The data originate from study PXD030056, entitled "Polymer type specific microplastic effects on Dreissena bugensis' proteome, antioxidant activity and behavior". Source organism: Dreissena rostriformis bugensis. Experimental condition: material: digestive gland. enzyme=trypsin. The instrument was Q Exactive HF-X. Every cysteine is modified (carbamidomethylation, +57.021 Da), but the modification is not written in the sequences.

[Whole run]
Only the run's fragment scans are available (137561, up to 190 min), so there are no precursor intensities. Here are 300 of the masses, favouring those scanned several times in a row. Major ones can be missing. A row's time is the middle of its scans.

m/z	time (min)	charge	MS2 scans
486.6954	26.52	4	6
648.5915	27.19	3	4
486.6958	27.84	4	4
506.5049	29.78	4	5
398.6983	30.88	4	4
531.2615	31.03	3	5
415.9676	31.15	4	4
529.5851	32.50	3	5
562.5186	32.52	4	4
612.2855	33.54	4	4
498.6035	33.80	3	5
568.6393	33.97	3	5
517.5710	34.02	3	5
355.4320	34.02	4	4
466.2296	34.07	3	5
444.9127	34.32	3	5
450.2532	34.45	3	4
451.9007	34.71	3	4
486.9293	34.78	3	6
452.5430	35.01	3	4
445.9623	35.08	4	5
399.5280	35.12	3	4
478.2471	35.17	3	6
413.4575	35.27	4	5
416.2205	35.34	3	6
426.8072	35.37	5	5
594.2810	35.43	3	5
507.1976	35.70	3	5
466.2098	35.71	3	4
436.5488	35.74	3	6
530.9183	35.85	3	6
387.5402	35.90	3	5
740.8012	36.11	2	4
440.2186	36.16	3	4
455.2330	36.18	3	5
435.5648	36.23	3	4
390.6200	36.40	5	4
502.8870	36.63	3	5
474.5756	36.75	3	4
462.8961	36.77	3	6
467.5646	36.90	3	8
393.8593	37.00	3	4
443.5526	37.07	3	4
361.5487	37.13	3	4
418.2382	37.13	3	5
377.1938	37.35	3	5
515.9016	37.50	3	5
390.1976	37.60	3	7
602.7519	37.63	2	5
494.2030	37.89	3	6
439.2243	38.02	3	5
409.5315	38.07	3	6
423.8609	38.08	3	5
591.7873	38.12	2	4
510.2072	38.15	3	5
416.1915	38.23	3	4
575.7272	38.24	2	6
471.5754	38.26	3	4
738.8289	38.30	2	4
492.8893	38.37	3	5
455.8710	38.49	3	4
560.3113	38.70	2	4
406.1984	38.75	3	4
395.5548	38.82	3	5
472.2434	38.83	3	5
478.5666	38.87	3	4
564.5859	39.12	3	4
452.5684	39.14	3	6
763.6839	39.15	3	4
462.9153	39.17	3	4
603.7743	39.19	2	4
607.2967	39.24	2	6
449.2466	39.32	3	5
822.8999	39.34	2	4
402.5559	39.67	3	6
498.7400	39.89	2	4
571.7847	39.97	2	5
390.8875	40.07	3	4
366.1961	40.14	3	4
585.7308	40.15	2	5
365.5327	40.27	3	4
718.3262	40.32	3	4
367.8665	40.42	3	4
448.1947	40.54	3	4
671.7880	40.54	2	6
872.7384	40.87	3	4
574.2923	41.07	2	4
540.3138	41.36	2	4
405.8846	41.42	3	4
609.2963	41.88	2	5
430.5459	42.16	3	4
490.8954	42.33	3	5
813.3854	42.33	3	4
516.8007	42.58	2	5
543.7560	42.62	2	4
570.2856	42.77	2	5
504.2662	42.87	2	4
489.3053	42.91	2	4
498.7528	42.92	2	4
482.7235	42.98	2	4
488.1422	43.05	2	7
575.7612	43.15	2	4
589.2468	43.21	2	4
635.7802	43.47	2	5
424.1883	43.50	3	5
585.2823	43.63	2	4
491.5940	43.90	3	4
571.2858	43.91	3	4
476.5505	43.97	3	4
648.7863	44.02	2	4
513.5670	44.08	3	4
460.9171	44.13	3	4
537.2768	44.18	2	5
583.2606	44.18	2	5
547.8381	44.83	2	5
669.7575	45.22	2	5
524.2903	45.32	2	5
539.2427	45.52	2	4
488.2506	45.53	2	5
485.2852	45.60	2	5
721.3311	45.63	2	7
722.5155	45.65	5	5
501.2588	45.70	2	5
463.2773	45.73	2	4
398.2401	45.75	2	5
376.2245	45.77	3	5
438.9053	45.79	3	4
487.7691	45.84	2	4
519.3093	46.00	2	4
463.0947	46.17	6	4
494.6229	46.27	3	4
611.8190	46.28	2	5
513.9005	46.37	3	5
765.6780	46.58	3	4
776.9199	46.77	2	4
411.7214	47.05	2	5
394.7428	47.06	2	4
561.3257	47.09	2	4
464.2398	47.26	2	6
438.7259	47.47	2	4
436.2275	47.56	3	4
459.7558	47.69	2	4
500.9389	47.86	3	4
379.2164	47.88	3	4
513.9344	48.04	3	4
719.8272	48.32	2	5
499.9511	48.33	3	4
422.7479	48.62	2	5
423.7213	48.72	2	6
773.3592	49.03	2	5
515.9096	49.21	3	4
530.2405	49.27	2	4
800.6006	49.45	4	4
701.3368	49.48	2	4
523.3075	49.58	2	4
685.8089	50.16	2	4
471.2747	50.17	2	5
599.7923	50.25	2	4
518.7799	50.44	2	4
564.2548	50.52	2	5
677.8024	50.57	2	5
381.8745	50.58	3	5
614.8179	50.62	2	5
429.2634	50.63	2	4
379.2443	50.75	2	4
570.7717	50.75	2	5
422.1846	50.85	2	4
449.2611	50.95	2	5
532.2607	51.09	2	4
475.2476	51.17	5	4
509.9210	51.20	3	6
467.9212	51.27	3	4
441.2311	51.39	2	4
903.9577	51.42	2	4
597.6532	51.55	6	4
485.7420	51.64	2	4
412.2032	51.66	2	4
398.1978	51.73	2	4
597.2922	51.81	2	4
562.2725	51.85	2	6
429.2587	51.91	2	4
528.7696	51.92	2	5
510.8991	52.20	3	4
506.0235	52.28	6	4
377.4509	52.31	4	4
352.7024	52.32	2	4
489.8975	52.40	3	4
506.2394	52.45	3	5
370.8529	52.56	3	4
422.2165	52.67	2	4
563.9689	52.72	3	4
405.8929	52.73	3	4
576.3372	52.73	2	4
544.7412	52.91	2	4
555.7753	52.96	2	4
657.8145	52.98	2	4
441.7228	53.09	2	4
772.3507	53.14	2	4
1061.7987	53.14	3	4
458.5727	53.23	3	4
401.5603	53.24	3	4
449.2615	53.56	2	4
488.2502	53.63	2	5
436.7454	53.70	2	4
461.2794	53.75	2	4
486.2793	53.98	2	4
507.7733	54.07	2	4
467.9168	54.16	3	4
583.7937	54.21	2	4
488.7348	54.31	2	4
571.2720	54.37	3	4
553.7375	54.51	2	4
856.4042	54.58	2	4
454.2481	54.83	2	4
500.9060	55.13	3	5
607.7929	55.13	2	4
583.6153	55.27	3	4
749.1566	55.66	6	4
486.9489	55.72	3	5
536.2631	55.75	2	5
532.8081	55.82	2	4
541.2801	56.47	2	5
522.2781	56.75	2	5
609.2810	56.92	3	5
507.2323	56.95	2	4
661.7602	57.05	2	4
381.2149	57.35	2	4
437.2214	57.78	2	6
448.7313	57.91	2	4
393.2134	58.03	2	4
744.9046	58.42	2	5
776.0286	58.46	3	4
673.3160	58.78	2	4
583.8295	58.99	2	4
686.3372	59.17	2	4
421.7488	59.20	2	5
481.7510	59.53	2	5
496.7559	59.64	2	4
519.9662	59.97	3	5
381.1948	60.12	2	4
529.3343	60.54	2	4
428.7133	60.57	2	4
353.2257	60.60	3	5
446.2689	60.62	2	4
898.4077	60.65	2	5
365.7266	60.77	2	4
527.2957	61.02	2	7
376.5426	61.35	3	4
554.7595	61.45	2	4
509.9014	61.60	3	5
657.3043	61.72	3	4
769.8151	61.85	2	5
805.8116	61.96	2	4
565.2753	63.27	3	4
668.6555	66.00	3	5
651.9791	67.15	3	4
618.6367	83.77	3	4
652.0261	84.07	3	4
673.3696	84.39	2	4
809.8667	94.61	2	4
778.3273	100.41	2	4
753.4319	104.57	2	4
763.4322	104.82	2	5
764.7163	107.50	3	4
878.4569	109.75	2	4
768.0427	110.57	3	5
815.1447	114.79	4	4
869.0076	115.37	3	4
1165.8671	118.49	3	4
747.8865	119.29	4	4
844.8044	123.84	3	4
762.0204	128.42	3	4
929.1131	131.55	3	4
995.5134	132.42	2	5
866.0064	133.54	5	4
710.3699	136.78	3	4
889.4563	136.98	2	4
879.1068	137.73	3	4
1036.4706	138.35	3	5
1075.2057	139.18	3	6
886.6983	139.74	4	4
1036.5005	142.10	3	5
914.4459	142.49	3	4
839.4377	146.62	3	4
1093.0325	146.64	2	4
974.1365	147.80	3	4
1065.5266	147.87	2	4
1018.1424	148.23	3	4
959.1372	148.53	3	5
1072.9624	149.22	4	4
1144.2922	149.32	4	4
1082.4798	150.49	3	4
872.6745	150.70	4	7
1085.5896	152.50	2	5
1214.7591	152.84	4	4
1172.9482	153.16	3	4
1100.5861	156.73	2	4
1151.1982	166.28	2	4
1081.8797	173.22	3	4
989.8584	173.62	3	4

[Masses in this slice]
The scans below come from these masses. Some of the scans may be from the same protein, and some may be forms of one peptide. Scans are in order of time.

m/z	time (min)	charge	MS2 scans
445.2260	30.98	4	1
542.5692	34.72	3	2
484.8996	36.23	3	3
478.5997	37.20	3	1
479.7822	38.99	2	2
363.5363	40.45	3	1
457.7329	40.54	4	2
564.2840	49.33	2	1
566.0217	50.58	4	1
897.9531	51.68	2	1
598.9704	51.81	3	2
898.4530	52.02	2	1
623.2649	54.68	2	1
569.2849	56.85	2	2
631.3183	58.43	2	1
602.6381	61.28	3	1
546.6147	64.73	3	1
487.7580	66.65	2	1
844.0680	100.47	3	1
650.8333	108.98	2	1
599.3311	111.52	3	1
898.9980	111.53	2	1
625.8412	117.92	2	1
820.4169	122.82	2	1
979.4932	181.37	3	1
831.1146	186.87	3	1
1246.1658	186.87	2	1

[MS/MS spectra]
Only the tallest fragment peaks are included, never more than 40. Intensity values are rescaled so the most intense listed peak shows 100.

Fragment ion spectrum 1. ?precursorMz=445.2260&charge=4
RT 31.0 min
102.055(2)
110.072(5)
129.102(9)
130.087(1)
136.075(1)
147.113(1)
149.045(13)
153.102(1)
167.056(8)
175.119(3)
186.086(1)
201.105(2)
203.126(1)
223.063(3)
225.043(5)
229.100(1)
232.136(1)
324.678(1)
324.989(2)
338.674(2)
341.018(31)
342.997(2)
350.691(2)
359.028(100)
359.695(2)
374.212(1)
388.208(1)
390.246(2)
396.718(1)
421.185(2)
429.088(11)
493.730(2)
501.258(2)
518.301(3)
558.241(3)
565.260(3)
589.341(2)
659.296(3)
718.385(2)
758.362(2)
Ion assignments:
102.055	imm(E)
110.072	imm(H)
129.102	y1-H2O
130.087	y1-NH3
147.113	y1
338.674	b6-NH3++
388.208	b7-NH3++
396.718	b7++
421.185	y3
493.730	y8++
558.241	y4
659.296	y5
758.362	y6
Suggested sequence: KELHGQVPMVTHCNK (highly likely)
Source protein: Cleavage and polyadenylation specificity factor subunit 6 (DPMN_012475, A0A9D4N3H5, Dreissena polymorpha)

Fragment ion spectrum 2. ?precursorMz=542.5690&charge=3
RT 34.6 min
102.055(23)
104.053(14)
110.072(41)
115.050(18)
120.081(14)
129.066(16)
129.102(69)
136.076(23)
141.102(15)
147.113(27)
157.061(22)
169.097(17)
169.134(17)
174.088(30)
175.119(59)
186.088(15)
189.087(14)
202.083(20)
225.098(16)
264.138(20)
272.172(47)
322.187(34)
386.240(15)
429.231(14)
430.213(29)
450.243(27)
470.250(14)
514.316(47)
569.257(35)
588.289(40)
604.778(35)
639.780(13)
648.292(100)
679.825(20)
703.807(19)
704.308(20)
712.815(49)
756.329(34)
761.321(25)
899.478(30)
Ion assignments:
102.055	imm(E)
110.072	imm(H)
120.081	imm(F)
136.076	imm(Y)
174.088	a2
175.119	y1
202.083	b2
430.213	y6++
569.257	y8++
588.289	y4
604.778	y9++
639.780	y10-NH3++
648.292	y10++
703.807	y11-H2O++
704.308	y11-H2O++ isotope
712.815	y11++
756.329	y12++
Suggested sequence: NSESAYDRDHFER (almost certain)
Source protein: Phosphatidylinositol-3,4,5-trisphosphate 3-phosphatase (DPMN_187074, A0A9D4IA44, Dreissena polymorpha)

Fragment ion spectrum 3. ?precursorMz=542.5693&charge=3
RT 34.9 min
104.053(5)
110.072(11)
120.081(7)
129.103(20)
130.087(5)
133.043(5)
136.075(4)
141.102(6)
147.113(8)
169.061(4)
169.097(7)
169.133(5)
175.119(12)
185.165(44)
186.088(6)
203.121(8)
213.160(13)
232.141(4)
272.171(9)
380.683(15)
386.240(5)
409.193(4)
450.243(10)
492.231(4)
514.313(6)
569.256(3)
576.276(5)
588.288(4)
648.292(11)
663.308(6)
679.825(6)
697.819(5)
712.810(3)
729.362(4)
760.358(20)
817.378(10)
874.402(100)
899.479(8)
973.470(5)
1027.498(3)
The same precursor as scan 2 and at about the same time. Shared peaks include that scan's y1, y4, y8++, y10++ and y11++.
Ion assignments:
110.072	imm(H)
120.081	imm(F)
136.075	imm(Y)
175.119	y1
569.256	y8++
588.288	y4
648.292	y10++
712.810	y11++
Suggested sequence: NSESAYDRDHFER (highly likely)
Source protein: Phosphatidylinositol-3,4,5-trisphosphate 3-phosphatase (DPMN_187074, A0A9D4IA44, Dreissena polymorpha)

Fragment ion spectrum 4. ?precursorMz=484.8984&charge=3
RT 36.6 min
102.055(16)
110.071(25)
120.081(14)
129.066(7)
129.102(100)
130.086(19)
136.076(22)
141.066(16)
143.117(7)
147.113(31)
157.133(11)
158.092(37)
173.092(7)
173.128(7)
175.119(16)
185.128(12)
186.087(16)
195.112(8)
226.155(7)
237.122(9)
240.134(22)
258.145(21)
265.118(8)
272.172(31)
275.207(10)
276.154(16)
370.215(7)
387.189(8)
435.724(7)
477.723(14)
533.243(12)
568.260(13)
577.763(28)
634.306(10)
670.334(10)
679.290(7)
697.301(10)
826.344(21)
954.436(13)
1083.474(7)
Ion assignments:
102.055	imm(E)
129.102	y1-H2O
130.086	y1-NH3
136.076	imm(Y)
147.113	y1
173.128	a2
258.145	y2-H2O
276.154	y2
568.260	y4
Suggested sequence: TVNDVIGEGEYEK (more likely than not)

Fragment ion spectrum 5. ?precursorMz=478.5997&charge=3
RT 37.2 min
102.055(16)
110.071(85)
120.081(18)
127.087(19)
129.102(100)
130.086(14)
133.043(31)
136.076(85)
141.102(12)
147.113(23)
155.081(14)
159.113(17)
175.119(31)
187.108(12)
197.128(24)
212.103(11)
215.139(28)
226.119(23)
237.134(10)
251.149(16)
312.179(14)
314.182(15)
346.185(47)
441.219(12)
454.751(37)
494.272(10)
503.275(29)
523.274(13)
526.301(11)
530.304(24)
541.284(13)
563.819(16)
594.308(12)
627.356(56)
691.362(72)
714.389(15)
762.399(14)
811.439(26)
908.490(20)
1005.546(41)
Ion assignments:
159.113	a2
175.119	y1
187.108	b2
312.179	b6++
314.182	y5++
454.751	y8++
494.272	y9-H2O++
503.275	y9++
526.301	b5
530.304	y4
627.356	y5
714.389	y6
811.439	y7
908.490	y8
1005.546	y9
Suggested sequence: VSNKPPPSPNLQR (almost certain)
Source protein: Phosphatidylinositol-3,4,5-trisphosphate 3-phosphatase (DPMN_187074, A0A9D4IA44, Dreissena polymorpha)

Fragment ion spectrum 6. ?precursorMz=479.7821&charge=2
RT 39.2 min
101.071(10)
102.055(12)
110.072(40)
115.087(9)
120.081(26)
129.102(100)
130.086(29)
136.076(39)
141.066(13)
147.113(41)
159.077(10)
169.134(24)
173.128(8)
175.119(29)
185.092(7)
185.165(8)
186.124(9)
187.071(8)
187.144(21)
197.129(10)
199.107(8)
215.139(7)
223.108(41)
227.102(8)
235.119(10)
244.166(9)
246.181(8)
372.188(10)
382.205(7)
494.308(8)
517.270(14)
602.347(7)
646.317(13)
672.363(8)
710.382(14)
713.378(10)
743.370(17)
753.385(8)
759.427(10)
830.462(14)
Ion assignments: none
Suggested sequence: no peptide assigned

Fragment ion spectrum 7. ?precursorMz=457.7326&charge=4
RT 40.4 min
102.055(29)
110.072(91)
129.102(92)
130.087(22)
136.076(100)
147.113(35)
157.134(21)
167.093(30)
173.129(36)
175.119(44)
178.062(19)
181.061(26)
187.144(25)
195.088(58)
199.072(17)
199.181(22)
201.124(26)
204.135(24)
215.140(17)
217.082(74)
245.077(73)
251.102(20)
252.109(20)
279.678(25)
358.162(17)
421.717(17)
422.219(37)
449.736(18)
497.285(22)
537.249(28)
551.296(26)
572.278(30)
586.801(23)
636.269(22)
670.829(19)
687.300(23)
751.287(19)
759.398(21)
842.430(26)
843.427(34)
Ion assignments:
102.055	imm(E)
110.072	imm(H)
129.102	y1-H2O
130.087	y1-NH3
147.113	y1
204.135	y2
217.082	a2
245.077	b2
358.162	b3
497.285	y5
586.801	y12++
670.829	y14-NH3++
Suggested sequence: DEILANGGSISHHHGVGK (highly likely)
Source protein: Alkylglycerone-phosphate synthase (DPMN_078124, A0A9D4BQ83, Dreissena polymorpha)

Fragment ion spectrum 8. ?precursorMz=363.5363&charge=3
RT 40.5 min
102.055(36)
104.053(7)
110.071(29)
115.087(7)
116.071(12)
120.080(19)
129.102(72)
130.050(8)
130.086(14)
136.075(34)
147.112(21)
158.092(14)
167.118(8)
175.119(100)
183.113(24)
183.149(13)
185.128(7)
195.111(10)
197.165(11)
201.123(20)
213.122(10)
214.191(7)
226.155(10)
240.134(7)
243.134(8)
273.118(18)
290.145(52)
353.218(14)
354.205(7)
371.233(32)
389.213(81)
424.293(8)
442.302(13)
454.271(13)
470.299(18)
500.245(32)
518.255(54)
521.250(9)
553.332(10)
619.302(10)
Ion assignments:
102.055	imm(E)
158.092	y1-NH3
175.119	y1
183.113	internal VT-H2O
195.111	y3++
201.123	internal VT
214.191	a2
243.134	internal IE
273.118	y2-NH3
290.145	y2
353.218	b3-H2O
354.205	b3-NH3
371.233	b3
389.213	y3
442.302	a4
470.299	b4
500.245	y4-H2O
518.255	y4
553.332	b5-H2O
619.302	y5
Suggested sequence: KIEVTEVDR (almost certain)
Source protein: Phosphatidylinositol-3,4,5-trisphosphate 3-phosphatase (DPMN_187074, A0A9D4IA44, Dreissena polymorpha)

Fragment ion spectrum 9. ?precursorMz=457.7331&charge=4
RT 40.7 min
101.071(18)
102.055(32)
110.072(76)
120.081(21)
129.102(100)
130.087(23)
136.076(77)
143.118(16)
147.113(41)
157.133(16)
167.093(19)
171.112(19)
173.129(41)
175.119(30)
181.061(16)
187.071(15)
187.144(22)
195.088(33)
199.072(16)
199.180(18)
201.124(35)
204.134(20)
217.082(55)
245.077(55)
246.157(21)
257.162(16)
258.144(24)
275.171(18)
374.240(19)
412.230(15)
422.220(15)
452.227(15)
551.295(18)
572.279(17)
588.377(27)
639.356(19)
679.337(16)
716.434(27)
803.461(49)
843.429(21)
The same precursor as scan 7 and at about the same time. The peaks in common include scan 7's b2, y1 and y2.
Ion assignments:
102.055	imm(E)
110.072	imm(H)
129.102	y1-H2O
130.087	y1-NH3
147.113	y1
204.134	y2
217.082	a2
245.077	b2
258.144	internal GSI
679.337	y14++
Suggested sequence: DEILANGGSISHHHGVGK (about even)
Source protein: Alkylglycerone-phosphate synthase (DPMN_078124, A0A9D4BQ83, Dreissena polymorpha), if the peptide is right

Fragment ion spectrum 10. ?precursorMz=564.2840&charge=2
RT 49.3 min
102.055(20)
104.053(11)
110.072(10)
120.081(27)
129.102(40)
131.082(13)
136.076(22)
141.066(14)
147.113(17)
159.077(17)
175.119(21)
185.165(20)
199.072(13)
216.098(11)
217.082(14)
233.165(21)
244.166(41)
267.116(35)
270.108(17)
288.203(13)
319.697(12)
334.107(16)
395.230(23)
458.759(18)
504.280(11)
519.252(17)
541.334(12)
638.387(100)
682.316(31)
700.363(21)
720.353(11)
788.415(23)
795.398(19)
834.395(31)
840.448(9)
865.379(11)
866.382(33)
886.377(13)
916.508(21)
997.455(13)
Ion assignments:
102.055	imm(E)
129.102	y1-H2O
131.082	a2
141.066	b2-H2O
147.113	y1
159.077	b2
244.166	y2
270.108	b3-H2O
319.697	y6++
395.230	internal PPSI
541.334	y5
638.387	y6
840.448	y8
866.382	b9-H2O
Suggested sequence: ASESDPPSIPK (almost certain)
Source protein: Alkylglycerone-phosphate synthase (DPMN_078124, A0A9D4BQ83, Dreissena polymorpha)

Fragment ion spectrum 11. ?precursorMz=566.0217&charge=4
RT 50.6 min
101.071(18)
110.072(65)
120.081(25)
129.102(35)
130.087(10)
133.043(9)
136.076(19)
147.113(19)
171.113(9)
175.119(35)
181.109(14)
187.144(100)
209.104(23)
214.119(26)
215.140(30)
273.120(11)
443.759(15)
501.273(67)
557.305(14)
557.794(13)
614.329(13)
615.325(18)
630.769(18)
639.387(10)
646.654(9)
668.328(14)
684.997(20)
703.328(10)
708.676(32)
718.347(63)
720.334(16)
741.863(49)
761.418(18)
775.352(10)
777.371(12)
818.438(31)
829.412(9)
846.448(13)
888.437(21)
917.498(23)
Ion assignments:
110.072	imm(H)
175.119	y1
181.109	a2
209.104	b2
443.759	y7++
501.273	y8++
630.769	b11++
646.654	y16+++
684.997	y17+++
708.676	y18+++
777.371	y13++
Suggested sequence: HADIDRHDNADDRLEALER (highly likely)
Source protein: Phosphatidylinositol-3,4,5-trisphosphate 3-phosphatase (DPMN_187074, A0A9D4IA44, Dreissena polymorpha)

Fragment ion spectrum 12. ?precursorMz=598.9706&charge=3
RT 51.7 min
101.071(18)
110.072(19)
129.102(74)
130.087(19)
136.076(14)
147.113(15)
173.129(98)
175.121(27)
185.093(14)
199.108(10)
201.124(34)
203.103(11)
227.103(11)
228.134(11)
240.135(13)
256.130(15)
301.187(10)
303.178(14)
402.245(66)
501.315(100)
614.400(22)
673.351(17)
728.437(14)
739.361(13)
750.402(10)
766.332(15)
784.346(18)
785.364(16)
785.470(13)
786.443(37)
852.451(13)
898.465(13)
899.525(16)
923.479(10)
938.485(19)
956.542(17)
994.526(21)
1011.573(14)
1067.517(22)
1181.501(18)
Ion assignments:
101.071	imm(Q)
110.072	imm(H)
173.129	a2
175.121	y1
185.093	internal SP
199.108	internal PE-CO
201.124	b2
227.103	internal PE
228.134	internal NI
303.178	y2
402.245	y3
501.315	y4
614.400	y5
728.437	y6
766.332	b7-H2O
784.346	b7
785.470	y7
994.526	y9-NH3
1011.573	y9
1181.501	b11
Suggested sequence: TVEEHTSPEGNIVVQR (almost certain)
Source protein: Phosphatidylinositol-3,4,5-trisphosphate 3-phosphatase (DPMN_187074, A0A9D4IA44, Dreissena polymorpha)

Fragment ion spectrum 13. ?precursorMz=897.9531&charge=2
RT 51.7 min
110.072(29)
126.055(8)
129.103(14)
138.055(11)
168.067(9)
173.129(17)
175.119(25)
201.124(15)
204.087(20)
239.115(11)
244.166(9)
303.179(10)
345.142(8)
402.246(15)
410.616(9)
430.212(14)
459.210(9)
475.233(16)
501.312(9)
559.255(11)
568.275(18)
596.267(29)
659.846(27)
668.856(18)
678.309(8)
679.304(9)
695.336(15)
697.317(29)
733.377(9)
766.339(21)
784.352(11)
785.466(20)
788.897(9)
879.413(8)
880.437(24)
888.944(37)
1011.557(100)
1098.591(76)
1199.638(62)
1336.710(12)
Same neutral mass as scan 12, at another charge and at about the same time. Recurring here: that scan's b2, b7, y1, y2, y3, y4, y7 and y9.
Ion assignments:
110.072	imm(H)
173.129	a2
175.119	y1
201.124	b2
239.115	internal HT
303.179	y2
402.246	y3
459.210	b4
501.312	y4
568.275	a5
596.267	b5
659.846	y12-H2O++
668.856	y12++
679.304	b6-H2O
697.317	b6
733.377	y13++
766.339	b7-H2O
784.352	b7
785.466	y7
788.897	y14-H2O++
888.944	precursor-H2O++
1011.557	y9
1098.591	y10
1199.638	y11
1336.710	y12
Suggested sequence: TVEEHTSPEGNIVVQR (almost certain)
Source protein: Phosphatidylinositol-3,4,5-trisphosphate 3-phosphatase (DPMN_187074, A0A9D4IA44, Dreissena polymorpha)

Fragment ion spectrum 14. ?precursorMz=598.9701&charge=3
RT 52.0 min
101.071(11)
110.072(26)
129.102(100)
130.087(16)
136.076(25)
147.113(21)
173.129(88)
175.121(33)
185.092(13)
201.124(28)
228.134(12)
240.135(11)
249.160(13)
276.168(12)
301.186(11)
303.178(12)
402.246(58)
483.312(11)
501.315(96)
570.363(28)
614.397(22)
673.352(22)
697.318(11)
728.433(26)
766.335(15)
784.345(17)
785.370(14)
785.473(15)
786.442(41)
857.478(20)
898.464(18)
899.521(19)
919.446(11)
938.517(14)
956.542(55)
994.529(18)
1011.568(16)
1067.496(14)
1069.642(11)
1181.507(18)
Same precursor as scan 12 and at about the same time. Recurring here: that scan's y1, y2, y3, y4, y5, y6, y7 and y9.
Ion assignments:
101.071	imm(Q)
110.072	imm(H)
173.129	a2
175.121	y1
185.092	internal SP
201.124	b2
228.134	internal NI
303.178	y2
402.246	y3
501.315	y4
614.397	y5
697.318	b6
728.433	y6
766.335	b7-H2O
784.345	b7
785.473	y7
994.529	y9-NH3
1011.568	y9
1181.507	b11
Suggested sequence: TVEEHTSPEGNIVVQR (almost certain)
Source protein: Phosphatidylinositol-3,4,5-trisphosphate 3-phosphatase (DPMN_187074, A0A9D4IA44, Dreissena polymorpha)

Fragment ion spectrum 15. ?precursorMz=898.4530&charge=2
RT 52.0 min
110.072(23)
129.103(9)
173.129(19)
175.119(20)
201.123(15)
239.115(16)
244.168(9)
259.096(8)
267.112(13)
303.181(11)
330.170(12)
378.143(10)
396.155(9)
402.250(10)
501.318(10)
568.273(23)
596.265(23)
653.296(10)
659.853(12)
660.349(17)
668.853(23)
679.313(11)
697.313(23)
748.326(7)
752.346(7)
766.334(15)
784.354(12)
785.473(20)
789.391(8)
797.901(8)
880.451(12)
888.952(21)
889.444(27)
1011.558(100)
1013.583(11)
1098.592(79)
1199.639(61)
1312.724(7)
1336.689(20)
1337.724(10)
Ion assignments:
110.072	imm(H)
173.129	a2
175.119	y1
201.123	b2
239.115	internal HT
267.112	internal EH
303.181	y2
330.170	b3
378.143	internal EEH-H2O
396.155	internal EEH
402.250	y3
501.318	y4
568.273	a5
596.265	b5
659.853	y12-H2O++
660.349	y12-NH3++
668.853	y12++
679.313	b6-H2O
697.313	b6
766.334	b7-H2O
784.354	b7
785.473	y7
789.391	y14-NH3++
797.901	y14++
888.952	precursor-H2O++
889.444	precursor-NH3++
1011.558	y9
1098.592	y10
1199.639	y11
1336.689	y12
Suggested sequence: TVEEHTSPEGNIVVQR picked at isotope +1 (almost certain)
Source protein: Phosphatidylinositol-3,4,5-trisphosphate 3-phosphatase (DPMN_187074, A0A9D4IA44, Dreissena polymorpha)

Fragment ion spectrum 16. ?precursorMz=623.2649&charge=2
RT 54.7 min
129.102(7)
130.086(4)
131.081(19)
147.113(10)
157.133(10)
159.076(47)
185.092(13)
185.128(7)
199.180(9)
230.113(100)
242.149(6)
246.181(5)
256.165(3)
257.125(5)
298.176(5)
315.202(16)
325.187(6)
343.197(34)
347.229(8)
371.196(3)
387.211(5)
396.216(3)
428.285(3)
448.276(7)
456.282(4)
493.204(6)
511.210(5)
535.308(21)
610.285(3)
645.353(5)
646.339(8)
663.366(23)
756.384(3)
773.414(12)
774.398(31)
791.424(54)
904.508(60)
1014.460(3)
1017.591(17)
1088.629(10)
Ion assignments:
129.102	y1-H2O
130.086	y1-NH3
147.113	y1
1014.460	y9
Suggested sequence: ACSATCDVFSK (about even)
Source protein: FACT complex subunit (DPMN_175551, A0A9D4E5E6, Dreissena polymorpha), if the peptide is right

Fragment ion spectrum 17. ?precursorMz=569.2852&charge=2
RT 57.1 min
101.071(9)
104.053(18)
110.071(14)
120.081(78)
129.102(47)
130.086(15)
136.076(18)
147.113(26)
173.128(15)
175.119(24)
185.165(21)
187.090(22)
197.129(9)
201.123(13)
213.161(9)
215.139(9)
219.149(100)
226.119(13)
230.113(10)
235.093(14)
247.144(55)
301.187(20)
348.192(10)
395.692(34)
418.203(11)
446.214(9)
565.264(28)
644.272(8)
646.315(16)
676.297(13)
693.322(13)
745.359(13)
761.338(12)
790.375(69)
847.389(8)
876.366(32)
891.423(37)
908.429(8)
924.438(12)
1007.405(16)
Ion assignments:
101.071	imm(Q)
104.053	imm(M)
120.081	imm(F)
129.102	y1-H2O
130.086	y1-NH3
147.113	y1
173.128	internal VT-CO
201.123	internal VT
219.149	a2
226.119	internal PQ
247.144	b2
348.192	b3
395.692	y7++
446.214	y8++
565.264	y5
644.272	internal PQGTME
676.297	y6-NH3
693.322	y6
790.375	y7
891.423	y8
Suggested sequence: FVTPQGTMEK (almost certain)
Source protein: Alkylglycerone-phosphate synthase (DPMN_078124, A0A9D4BQ83, Dreissena polymorpha)

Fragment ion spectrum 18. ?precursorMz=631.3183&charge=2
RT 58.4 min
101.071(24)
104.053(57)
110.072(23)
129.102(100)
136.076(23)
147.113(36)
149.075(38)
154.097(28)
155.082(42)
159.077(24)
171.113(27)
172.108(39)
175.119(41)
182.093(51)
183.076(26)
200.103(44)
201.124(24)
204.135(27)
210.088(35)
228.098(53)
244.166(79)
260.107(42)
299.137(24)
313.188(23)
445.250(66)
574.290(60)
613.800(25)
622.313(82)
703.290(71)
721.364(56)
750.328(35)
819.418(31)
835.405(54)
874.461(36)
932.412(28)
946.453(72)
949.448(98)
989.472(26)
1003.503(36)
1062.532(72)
Ion assignments:
101.071	a1
172.108	a2
175.119	y1
182.093	b2-H2O
183.076	b2-NH3
200.103	b2
313.188	b3
445.250	y4
574.290	y5
622.313	precursor-H2O++
721.364	y6
835.405	y7
932.412	y8-NH3
949.448	y8
1062.532	y9
Suggested sequence: QALNNFEAQAR (almost certain)
Source protein: Cleavage and polyadenylation specificity factor subunit 6 (DPMN_012475, A0A9D4N3H5, Dreissena polymorpha)

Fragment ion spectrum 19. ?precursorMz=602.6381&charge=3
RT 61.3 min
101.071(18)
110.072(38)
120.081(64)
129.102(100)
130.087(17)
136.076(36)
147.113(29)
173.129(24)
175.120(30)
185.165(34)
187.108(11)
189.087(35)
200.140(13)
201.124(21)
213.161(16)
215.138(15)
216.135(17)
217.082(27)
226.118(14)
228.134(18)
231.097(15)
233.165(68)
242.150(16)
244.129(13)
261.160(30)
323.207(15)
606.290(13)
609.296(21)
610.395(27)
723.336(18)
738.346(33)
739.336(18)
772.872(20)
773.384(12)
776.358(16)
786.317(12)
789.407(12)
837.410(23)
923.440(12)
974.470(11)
Ion assignments:
110.072	imm(H)
120.081	imm(F)
175.120	y1
233.165	a2
261.160	b2
609.296	y5
723.336	y12++
738.346	y6
772.872	y13++
837.410	y7
974.470	y8
Suggested sequence: FIVNKDNHVEFTGER picked at isotope +1 (almost certain)
Source protein: Alkylglycerone-phosphate synthase (DPMN_078124, A0A9D4BQ83, Dreissena polymorpha)

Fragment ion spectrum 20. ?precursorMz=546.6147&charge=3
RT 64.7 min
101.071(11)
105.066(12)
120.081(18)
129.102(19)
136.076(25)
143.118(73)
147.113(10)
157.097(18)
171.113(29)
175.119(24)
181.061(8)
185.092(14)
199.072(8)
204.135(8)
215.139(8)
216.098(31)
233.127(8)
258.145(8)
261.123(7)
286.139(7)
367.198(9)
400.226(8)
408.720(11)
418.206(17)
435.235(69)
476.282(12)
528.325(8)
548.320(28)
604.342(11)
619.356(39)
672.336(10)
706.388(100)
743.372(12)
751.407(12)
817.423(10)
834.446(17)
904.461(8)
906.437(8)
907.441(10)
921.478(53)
Ion assignments:
101.071	imm(Q)
120.081	imm(F)
175.119	y1
367.198	y6-H2O++
476.282	y4
604.342	y5
751.407	y6
Suggested sequence: SKGDLQQEFQTTVR picked at isotope +1 (highly likely)
Source protein: FERM domain-containing protein (DPMN_100601, A0A9D4LIH1, Dreissena polymorpha)

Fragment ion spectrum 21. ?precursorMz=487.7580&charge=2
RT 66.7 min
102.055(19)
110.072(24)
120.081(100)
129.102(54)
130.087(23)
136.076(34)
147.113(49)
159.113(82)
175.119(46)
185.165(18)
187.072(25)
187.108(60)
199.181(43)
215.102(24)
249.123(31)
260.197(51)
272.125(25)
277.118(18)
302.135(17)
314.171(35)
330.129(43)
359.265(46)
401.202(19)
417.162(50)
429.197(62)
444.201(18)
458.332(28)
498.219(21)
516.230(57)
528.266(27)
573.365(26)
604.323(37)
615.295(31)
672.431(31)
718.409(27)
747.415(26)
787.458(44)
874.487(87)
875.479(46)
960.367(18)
Ion assignments:
129.102	a2
175.119	y1
272.125	b3
401.202	y8-NH3++
604.323	y6
Suggested sequence: VGDVGLGAMR (about even)
Source protein: Alkylglycerone-phosphate synthase (DPMN_078124, A0A9D4BQ83, Dreissena polymorpha), if the peptide is right

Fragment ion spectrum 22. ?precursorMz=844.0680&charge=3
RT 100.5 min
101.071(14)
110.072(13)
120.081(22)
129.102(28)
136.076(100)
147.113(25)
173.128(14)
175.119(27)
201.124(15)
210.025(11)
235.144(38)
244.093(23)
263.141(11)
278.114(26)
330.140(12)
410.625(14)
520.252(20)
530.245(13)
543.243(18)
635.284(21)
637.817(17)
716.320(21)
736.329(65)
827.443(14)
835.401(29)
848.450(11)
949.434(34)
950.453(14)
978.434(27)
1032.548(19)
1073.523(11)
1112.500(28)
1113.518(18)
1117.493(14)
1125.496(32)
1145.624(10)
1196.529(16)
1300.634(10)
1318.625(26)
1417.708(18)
Ion assignments:
101.071	imm(Q)
110.072	imm(H)
120.081	imm(F)
129.102	y1-H2O
136.076	imm(Y)
147.113	y1
173.128	internal VT-CO
201.124	internal VT
235.144	a2
263.141	b2
278.114	internal YN
520.252	y4
635.284	y5
716.320	b6
736.329	y6
835.401	y7
949.434	y8
1073.523	b9
1112.500	y9
1300.634	b12-H2O
1318.625	b12
1417.708	b13
Suggested sequence: VYQGMHPIFTSGVYNVTDNMQK picked at isotope +1 (almost certain)
Source protein: Phosphatidylinositol-3,4,5-trisphosphate 3-phosphatase (DPMN_187074, A0A9D4IA44, Dreissena polymorpha)

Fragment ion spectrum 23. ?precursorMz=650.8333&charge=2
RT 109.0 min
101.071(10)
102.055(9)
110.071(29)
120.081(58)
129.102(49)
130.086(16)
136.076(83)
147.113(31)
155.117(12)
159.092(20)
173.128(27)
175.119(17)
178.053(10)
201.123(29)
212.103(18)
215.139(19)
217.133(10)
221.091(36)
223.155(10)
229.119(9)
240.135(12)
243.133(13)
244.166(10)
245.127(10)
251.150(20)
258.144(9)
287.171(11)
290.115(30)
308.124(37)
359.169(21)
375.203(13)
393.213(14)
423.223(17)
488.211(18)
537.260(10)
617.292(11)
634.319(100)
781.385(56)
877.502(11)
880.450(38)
Ion assignments:
102.055	imm(E)
120.081	imm(F)
129.102	y1-H2O
130.086	y1-NH3
136.076	imm(Y)
147.113	y1
173.128	internal SI-CO
201.123	internal SI
212.103	internal PN
217.133	internal FP-CO
221.091	b2
245.127	internal FP
258.144	y2-H2O
290.115	b3-H2O
308.124	b3
359.169	internal FPN
423.223	y3
488.211	internal PNFE
537.260	y4
617.292	y5-NH3
634.319	y5
781.385	y6
880.450	y7
Suggested sequence: YGSIVFPNFEK (almost certain)
Source protein: Alkylglycerone-phosphate synthase (DPMN_078124, A0A9D4BQ83, Dreissena polymorpha)

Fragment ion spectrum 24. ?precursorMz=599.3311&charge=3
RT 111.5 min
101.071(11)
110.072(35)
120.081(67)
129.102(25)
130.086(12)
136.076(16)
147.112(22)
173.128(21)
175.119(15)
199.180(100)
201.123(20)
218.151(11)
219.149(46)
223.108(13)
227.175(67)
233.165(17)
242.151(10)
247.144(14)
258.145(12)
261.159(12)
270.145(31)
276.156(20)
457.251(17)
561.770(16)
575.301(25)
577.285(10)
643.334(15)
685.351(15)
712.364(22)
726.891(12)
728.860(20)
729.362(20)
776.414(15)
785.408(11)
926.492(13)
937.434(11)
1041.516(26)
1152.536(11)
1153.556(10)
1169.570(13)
Ion assignments:
101.071	imm(Q)
110.072	imm(H)
129.102	y1-H2O
130.086	y1-NH3
147.112	y1
173.128	internal IS-CO
199.180	a2
201.123	internal IS
227.175	b2
242.151	internal LQ
258.145	y2-H2O
276.156	y2
575.301	y5
685.351	y12++
712.364	y6
728.860	y13++
729.362	y13++ isotope
785.408	y14++
926.492	y8
1041.516	y9
1169.570	y10
Suggested sequence: ILISSLQDTLHGIEEK (almost certain)
Source protein: Cleavage and polyadenylation specificity factor subunit 6 (DPMN_012475, A0A9D4N3H5, Dreissena polymorpha)

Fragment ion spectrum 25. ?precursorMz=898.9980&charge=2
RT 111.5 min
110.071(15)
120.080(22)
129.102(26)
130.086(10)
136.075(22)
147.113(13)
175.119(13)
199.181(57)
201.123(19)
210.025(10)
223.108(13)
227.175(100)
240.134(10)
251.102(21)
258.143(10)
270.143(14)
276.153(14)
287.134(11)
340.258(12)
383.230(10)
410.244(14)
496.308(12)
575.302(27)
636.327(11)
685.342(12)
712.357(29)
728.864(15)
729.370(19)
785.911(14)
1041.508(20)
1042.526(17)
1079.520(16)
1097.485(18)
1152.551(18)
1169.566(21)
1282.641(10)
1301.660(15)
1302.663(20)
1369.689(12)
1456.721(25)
Ion assignments:
110.071	imm(H)
129.102	y1-H2O
130.086	y1-NH3
147.113	y1
199.181	a2
201.123	internal IS
227.175	b2
258.143	y2-H2O
276.153	y2
340.258	b3
496.308	b5-H2O
575.302	y5
685.342	y12++
712.357	y6
728.864	y13++
729.370	y13++ isotope
1041.508	y9
1152.551	y10-NH3
1169.566	y10
1282.641	y11
1369.689	y12
1456.721	y13
Suggested sequence: ILISSLQDTLHGIEEK picked at isotope +1 (almost certain)
Source protein: Cleavage and polyadenylation specificity factor subunit 6 (DPMN_012475, A0A9D4N3H5, Dreissena polymorpha)

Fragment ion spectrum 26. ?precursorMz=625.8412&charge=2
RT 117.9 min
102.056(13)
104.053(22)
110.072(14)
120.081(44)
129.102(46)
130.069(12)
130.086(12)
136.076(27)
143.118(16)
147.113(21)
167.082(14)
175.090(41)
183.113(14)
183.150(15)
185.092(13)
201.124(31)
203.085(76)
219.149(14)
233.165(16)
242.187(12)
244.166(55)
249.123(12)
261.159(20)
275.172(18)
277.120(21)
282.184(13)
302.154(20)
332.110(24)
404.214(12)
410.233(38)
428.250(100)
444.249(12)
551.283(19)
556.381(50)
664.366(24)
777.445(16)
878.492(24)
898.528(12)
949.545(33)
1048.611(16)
Ion assignments:
102.056	imm(E)
104.053	imm(M)
120.081	imm(F)
129.102	y1-H2O
130.086	y1-NH3
147.113	y1
175.090	a2
201.124	y2-NH3
203.085	b2
233.165	internal LF-CO
249.123	internal FE-CO
261.159	internal LF
275.172	y3
277.120	internal FE
302.154	b3
404.214	y4
551.283	y5
664.366	y6
777.445	y7
878.492	y8
1048.611	y10
Suggested sequence: MAVATLLFEGAK (almost certain)
Source protein: Alkylglycerone-phosphate synthase (DPMN_078124, A0A9D4BQ83, Dreissena polymorpha)

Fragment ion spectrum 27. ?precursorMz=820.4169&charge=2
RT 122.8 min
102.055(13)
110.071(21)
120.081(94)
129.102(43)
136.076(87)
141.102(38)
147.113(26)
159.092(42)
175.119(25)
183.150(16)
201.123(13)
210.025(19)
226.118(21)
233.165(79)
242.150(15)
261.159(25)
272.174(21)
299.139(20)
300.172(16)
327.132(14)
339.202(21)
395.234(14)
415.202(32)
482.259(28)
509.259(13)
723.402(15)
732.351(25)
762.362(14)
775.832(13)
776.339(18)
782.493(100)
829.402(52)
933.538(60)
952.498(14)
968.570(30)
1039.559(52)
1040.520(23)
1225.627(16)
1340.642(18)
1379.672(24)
Ion assignments:
102.055	imm(E)
120.081	imm(F)
129.102	y1-H2O
147.113	y1
233.165	a2
261.159	b2
339.202	internal PIQ
482.259	y4
723.402	y6
933.538	y8
1379.672	y12
Suggested sequence: FLDDSEPIQLSFTK (highly likely)
Source protein: FERM domain-containing protein (DPMN_100601, A0A9D4LIH1, Dreissena polymorpha)

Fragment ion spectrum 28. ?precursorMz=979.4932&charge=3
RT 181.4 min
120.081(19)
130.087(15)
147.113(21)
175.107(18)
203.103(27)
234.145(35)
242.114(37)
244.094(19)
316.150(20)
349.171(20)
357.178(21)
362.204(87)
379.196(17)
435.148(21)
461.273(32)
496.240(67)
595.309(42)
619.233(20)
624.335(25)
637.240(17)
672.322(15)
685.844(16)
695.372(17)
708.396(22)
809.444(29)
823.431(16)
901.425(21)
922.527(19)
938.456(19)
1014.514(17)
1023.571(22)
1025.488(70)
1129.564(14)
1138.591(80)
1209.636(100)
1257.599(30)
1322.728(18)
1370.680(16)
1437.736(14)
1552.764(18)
Ion assignments:
130.087	y1-NH3
147.113	y1
244.094	internal DQ
316.150	internal SLD
357.178	internal QLD
362.204	y3
461.273	y4
624.335	y5
672.322	b6
695.372	y6
823.431	y7
901.425	b8
938.456	y8
1014.514	b9
1025.488	y9
1257.599	b11
1370.680	b12
Suggested sequence: VSLDEQTQLDQILSDLLSDQAYVSQK (almost certain)
Source protein: Phosphatidylinositol-3,4,5-trisphosphate 3-phosphatase (DPMN_187074, A0A9D4IA44, Dreissena polymorpha)
Further peaks fit a co-eluting peptide: TTGFDDIADTLTLVFDSK/2 at m/z 979.98, with b2 203.103, y2 234.145, y3 349.171, y4 496.240, y5 595.309, y6 708.396, y7 809.444, y8 922.527, y9 1023.571, y11 1209.636, y12 1322.728, y14 1552.764

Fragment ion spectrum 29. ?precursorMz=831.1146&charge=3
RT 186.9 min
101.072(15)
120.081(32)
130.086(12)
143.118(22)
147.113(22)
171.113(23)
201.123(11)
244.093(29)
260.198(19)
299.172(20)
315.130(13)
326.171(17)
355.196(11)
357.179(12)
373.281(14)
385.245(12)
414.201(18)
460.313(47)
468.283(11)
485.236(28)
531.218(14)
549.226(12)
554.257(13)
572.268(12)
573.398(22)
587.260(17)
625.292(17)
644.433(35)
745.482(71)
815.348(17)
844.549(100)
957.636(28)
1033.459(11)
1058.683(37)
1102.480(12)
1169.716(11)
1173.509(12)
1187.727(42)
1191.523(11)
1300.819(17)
Ion assignments:
101.072	imm(Q)
120.081	imm(F)
130.086	y1-NH3
143.118	a2
147.113	y1
171.113	b2
201.123	internal VT
244.093	internal QD
260.198	y2
299.172	b3
315.130	internal QDA
373.281	y3
385.245	internal LVTA
414.201	b4
460.313	y4
485.236	b5
554.257	b6-H2O
572.268	b6
573.398	y5
625.292	b7-H2O
644.433	y6
745.482	y7
815.348	b9
844.549	y8
957.636	y9
1033.459	b11
1058.683	y10
1102.480	b12-H2O
1169.716	y11-H2O
1173.509	b13-H2O
1187.727	y11
1191.523	b13
1300.819	y12
Suggested sequence: AVQDASAGDFASAIETLVTAISLIK (almost certain)
Source protein: Cleavage and polyadenylation specificity factor subunit 6 (DPMN_012475, A0A9D4N3H5, Dreissena polymorpha)

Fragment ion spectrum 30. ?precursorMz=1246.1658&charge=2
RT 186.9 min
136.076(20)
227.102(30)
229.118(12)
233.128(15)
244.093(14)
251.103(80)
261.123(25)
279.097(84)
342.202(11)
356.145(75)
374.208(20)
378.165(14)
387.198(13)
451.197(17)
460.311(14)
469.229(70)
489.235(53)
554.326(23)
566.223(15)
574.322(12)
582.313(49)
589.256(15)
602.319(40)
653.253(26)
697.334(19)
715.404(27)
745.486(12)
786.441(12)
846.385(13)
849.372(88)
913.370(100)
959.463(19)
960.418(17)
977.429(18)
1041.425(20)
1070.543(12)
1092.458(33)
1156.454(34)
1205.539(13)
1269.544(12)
Ion assignments:
460.311	y4
745.486	y7
Suggested sequence: AVQDASAGDFASAIETLVTAISLIK (about even)
Source protein: Cleavage and polyadenylation specificity factor subunit 6 (DPMN_012475, A0A9D4N3H5, Dreissena polymorpha), if the peptide is right

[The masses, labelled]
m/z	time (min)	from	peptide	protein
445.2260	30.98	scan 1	KELHGQVPMVTHCNK	Cleavage and polyadenylation specificity factor subunit 6 (A0A9D4N3H5)
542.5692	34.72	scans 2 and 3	NSESAYDRDHFER	Phosphatidylinositol-3,4,5-trisphosphate 3-phosphatase (A0A9D4IA44)
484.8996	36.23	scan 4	TVNDVIGEGEYEK (uncertain)	-
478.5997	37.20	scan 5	VSNKPPPSPNLQR	Phosphatidylinositol-3,4,5-trisphosphate 3-phosphatase (A0A9D4IA44)
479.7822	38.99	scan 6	unlabelled	-
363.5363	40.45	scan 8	KIEVTEVDR	Phosphatidylinositol-3,4,5-trisphosphate 3-phosphatase (A0A9D4IA44)
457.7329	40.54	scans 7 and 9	DEILANGGSISHHHGVGK	Alkylglycerone-phosphate synthase (A0A9D4BQ83)
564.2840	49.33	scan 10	ASESDPPSIPK	Alkylglycerone-phosphate synthase (A0A9D4BQ83)
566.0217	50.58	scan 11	HADIDRHDNADDRLEALER	Phosphatidylinositol-3,4,5-trisphosphate 3-phosphatase (A0A9D4IA44)
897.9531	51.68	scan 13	TVEEHTSPEGNIVVQR	Phosphatidylinositol-3,4,5-trisphosphate 3-phosphatase (A0A9D4IA44)
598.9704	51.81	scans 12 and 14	TVEEHTSPEGNIVVQR	Phosphatidylinositol-3,4,5-trisphosphate 3-phosphatase (A0A9D4IA44)
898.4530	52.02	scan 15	TVEEHTSPEGNIVVQR picked at isotope +1	Phosphatidylinositol-3,4,5-trisphosphate 3-phosphatase (A0A9D4IA44)
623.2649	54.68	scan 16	ACSATCDVFSK (uncertain)	FACT complex subunit (A0A9D4E5E6), if the peptide is right
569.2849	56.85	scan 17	FVTPQGTMEK	Alkylglycerone-phosphate synthase (A0A9D4BQ83)
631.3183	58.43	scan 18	QALNNFEAQAR	Cleavage and polyadenylation specificity factor subunit 6 (A0A9D4N3H5)
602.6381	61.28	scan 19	FIVNKDNHVEFTGER picked at isotope +1	Alkylglycerone-phosphate synthase (A0A9D4BQ83)
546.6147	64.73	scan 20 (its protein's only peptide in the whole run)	SKGDLQQEFQTTVR picked at isotope +1	FERM domain-containing protein (A0A9D4LIH1) (rests on one peptide)
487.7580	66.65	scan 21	VGDVGLGAMR (uncertain)	Alkylglycerone-phosphate synthase (A0A9D4BQ83), if the peptide is right
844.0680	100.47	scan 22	VYQGMHPIFTSGVYNVTDNMQK picked at isotope +1	Phosphatidylinositol-3,4,5-trisphosphate 3-phosphatase (A0A9D4IA44)
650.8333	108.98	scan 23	YGSIVFPNFEK	Alkylglycerone-phosphate synthase (A0A9D4BQ83)
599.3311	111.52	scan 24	ILISSLQDTLHGIEEK	Cleavage and polyadenylation specificity factor subunit 6 (A0A9D4N3H5)
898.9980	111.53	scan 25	ILISSLQDTLHGIEEK picked at isotope +1	Cleavage and polyadenylation specificity factor subunit 6 (A0A9D4N3H5)
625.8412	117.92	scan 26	MAVATLLFEGAK	Alkylglycerone-phosphate synthase (A0A9D4BQ83)
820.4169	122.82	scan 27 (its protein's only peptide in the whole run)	FLDDSEPIQLSFTK	FERM domain-containing protein (A0A9D4LIH1) (rests on one peptide)
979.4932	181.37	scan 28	VSLDEQTQLDQILSDLLSDQAYVSQK	Phosphatidylinositol-3,4,5-trisphosphate 3-phosphatase (A0A9D4IA44)
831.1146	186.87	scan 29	AVQDASAGDFASAIETLVTAISLIK	Cleavage and polyadenylation specificity factor subunit 6 (A0A9D4N3H5)
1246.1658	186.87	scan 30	AVQDASAGDFASAIETLVTAISLIK (uncertain)	Cleavage and polyadenylation specificity factor subunit 6 (A0A9D4N3H5), if the peptide is right

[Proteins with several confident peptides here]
- Scans 1, 18, 24, 25 and 29: 4 peptides of Cleavage and polyadenylation specificity factor subunit 6 (DPMN_012475, A0A9D4N3H5, Dreissena polymorpha). These scans cover residues 135-160, 429-453 and 465-480 of its 569 residues. Scan 30 may belong here too.
- Scans 2, 3, 5, 8, 11, 12, 13, 14, 15, 22 and 28: 7 peptides of Phosphatidylinositol-3,4,5-trisphosphate 3-phosphatase (DPMN_187074, A0A9D4IA44, Dreissena polymorpha). These scans cover residues 153-174, 416-441, 451-466, 679-691, 761-773, 872-890 and 962-970 of its 992 residues.
- Scans 7, 10, 17, 19, 23 and 26: 6 peptides of Alkylglycerone-phosphate synthase (DPMN_078124, A0A9D4BQ83, Dreissena polymorpha). These scans cover residues 16-26, 44-58, 279-288, 331-341, 404-415 and 545-562 of its 619 residues. Scans 9 and 21 may belong here too.
- Scans 20 and 27: 2 peptides of FERM domain-containing protein (DPMN_100601, A0A9D4LIH1, Dreissena polymorpha). These scans cover residues 9-36 of its 84 residues.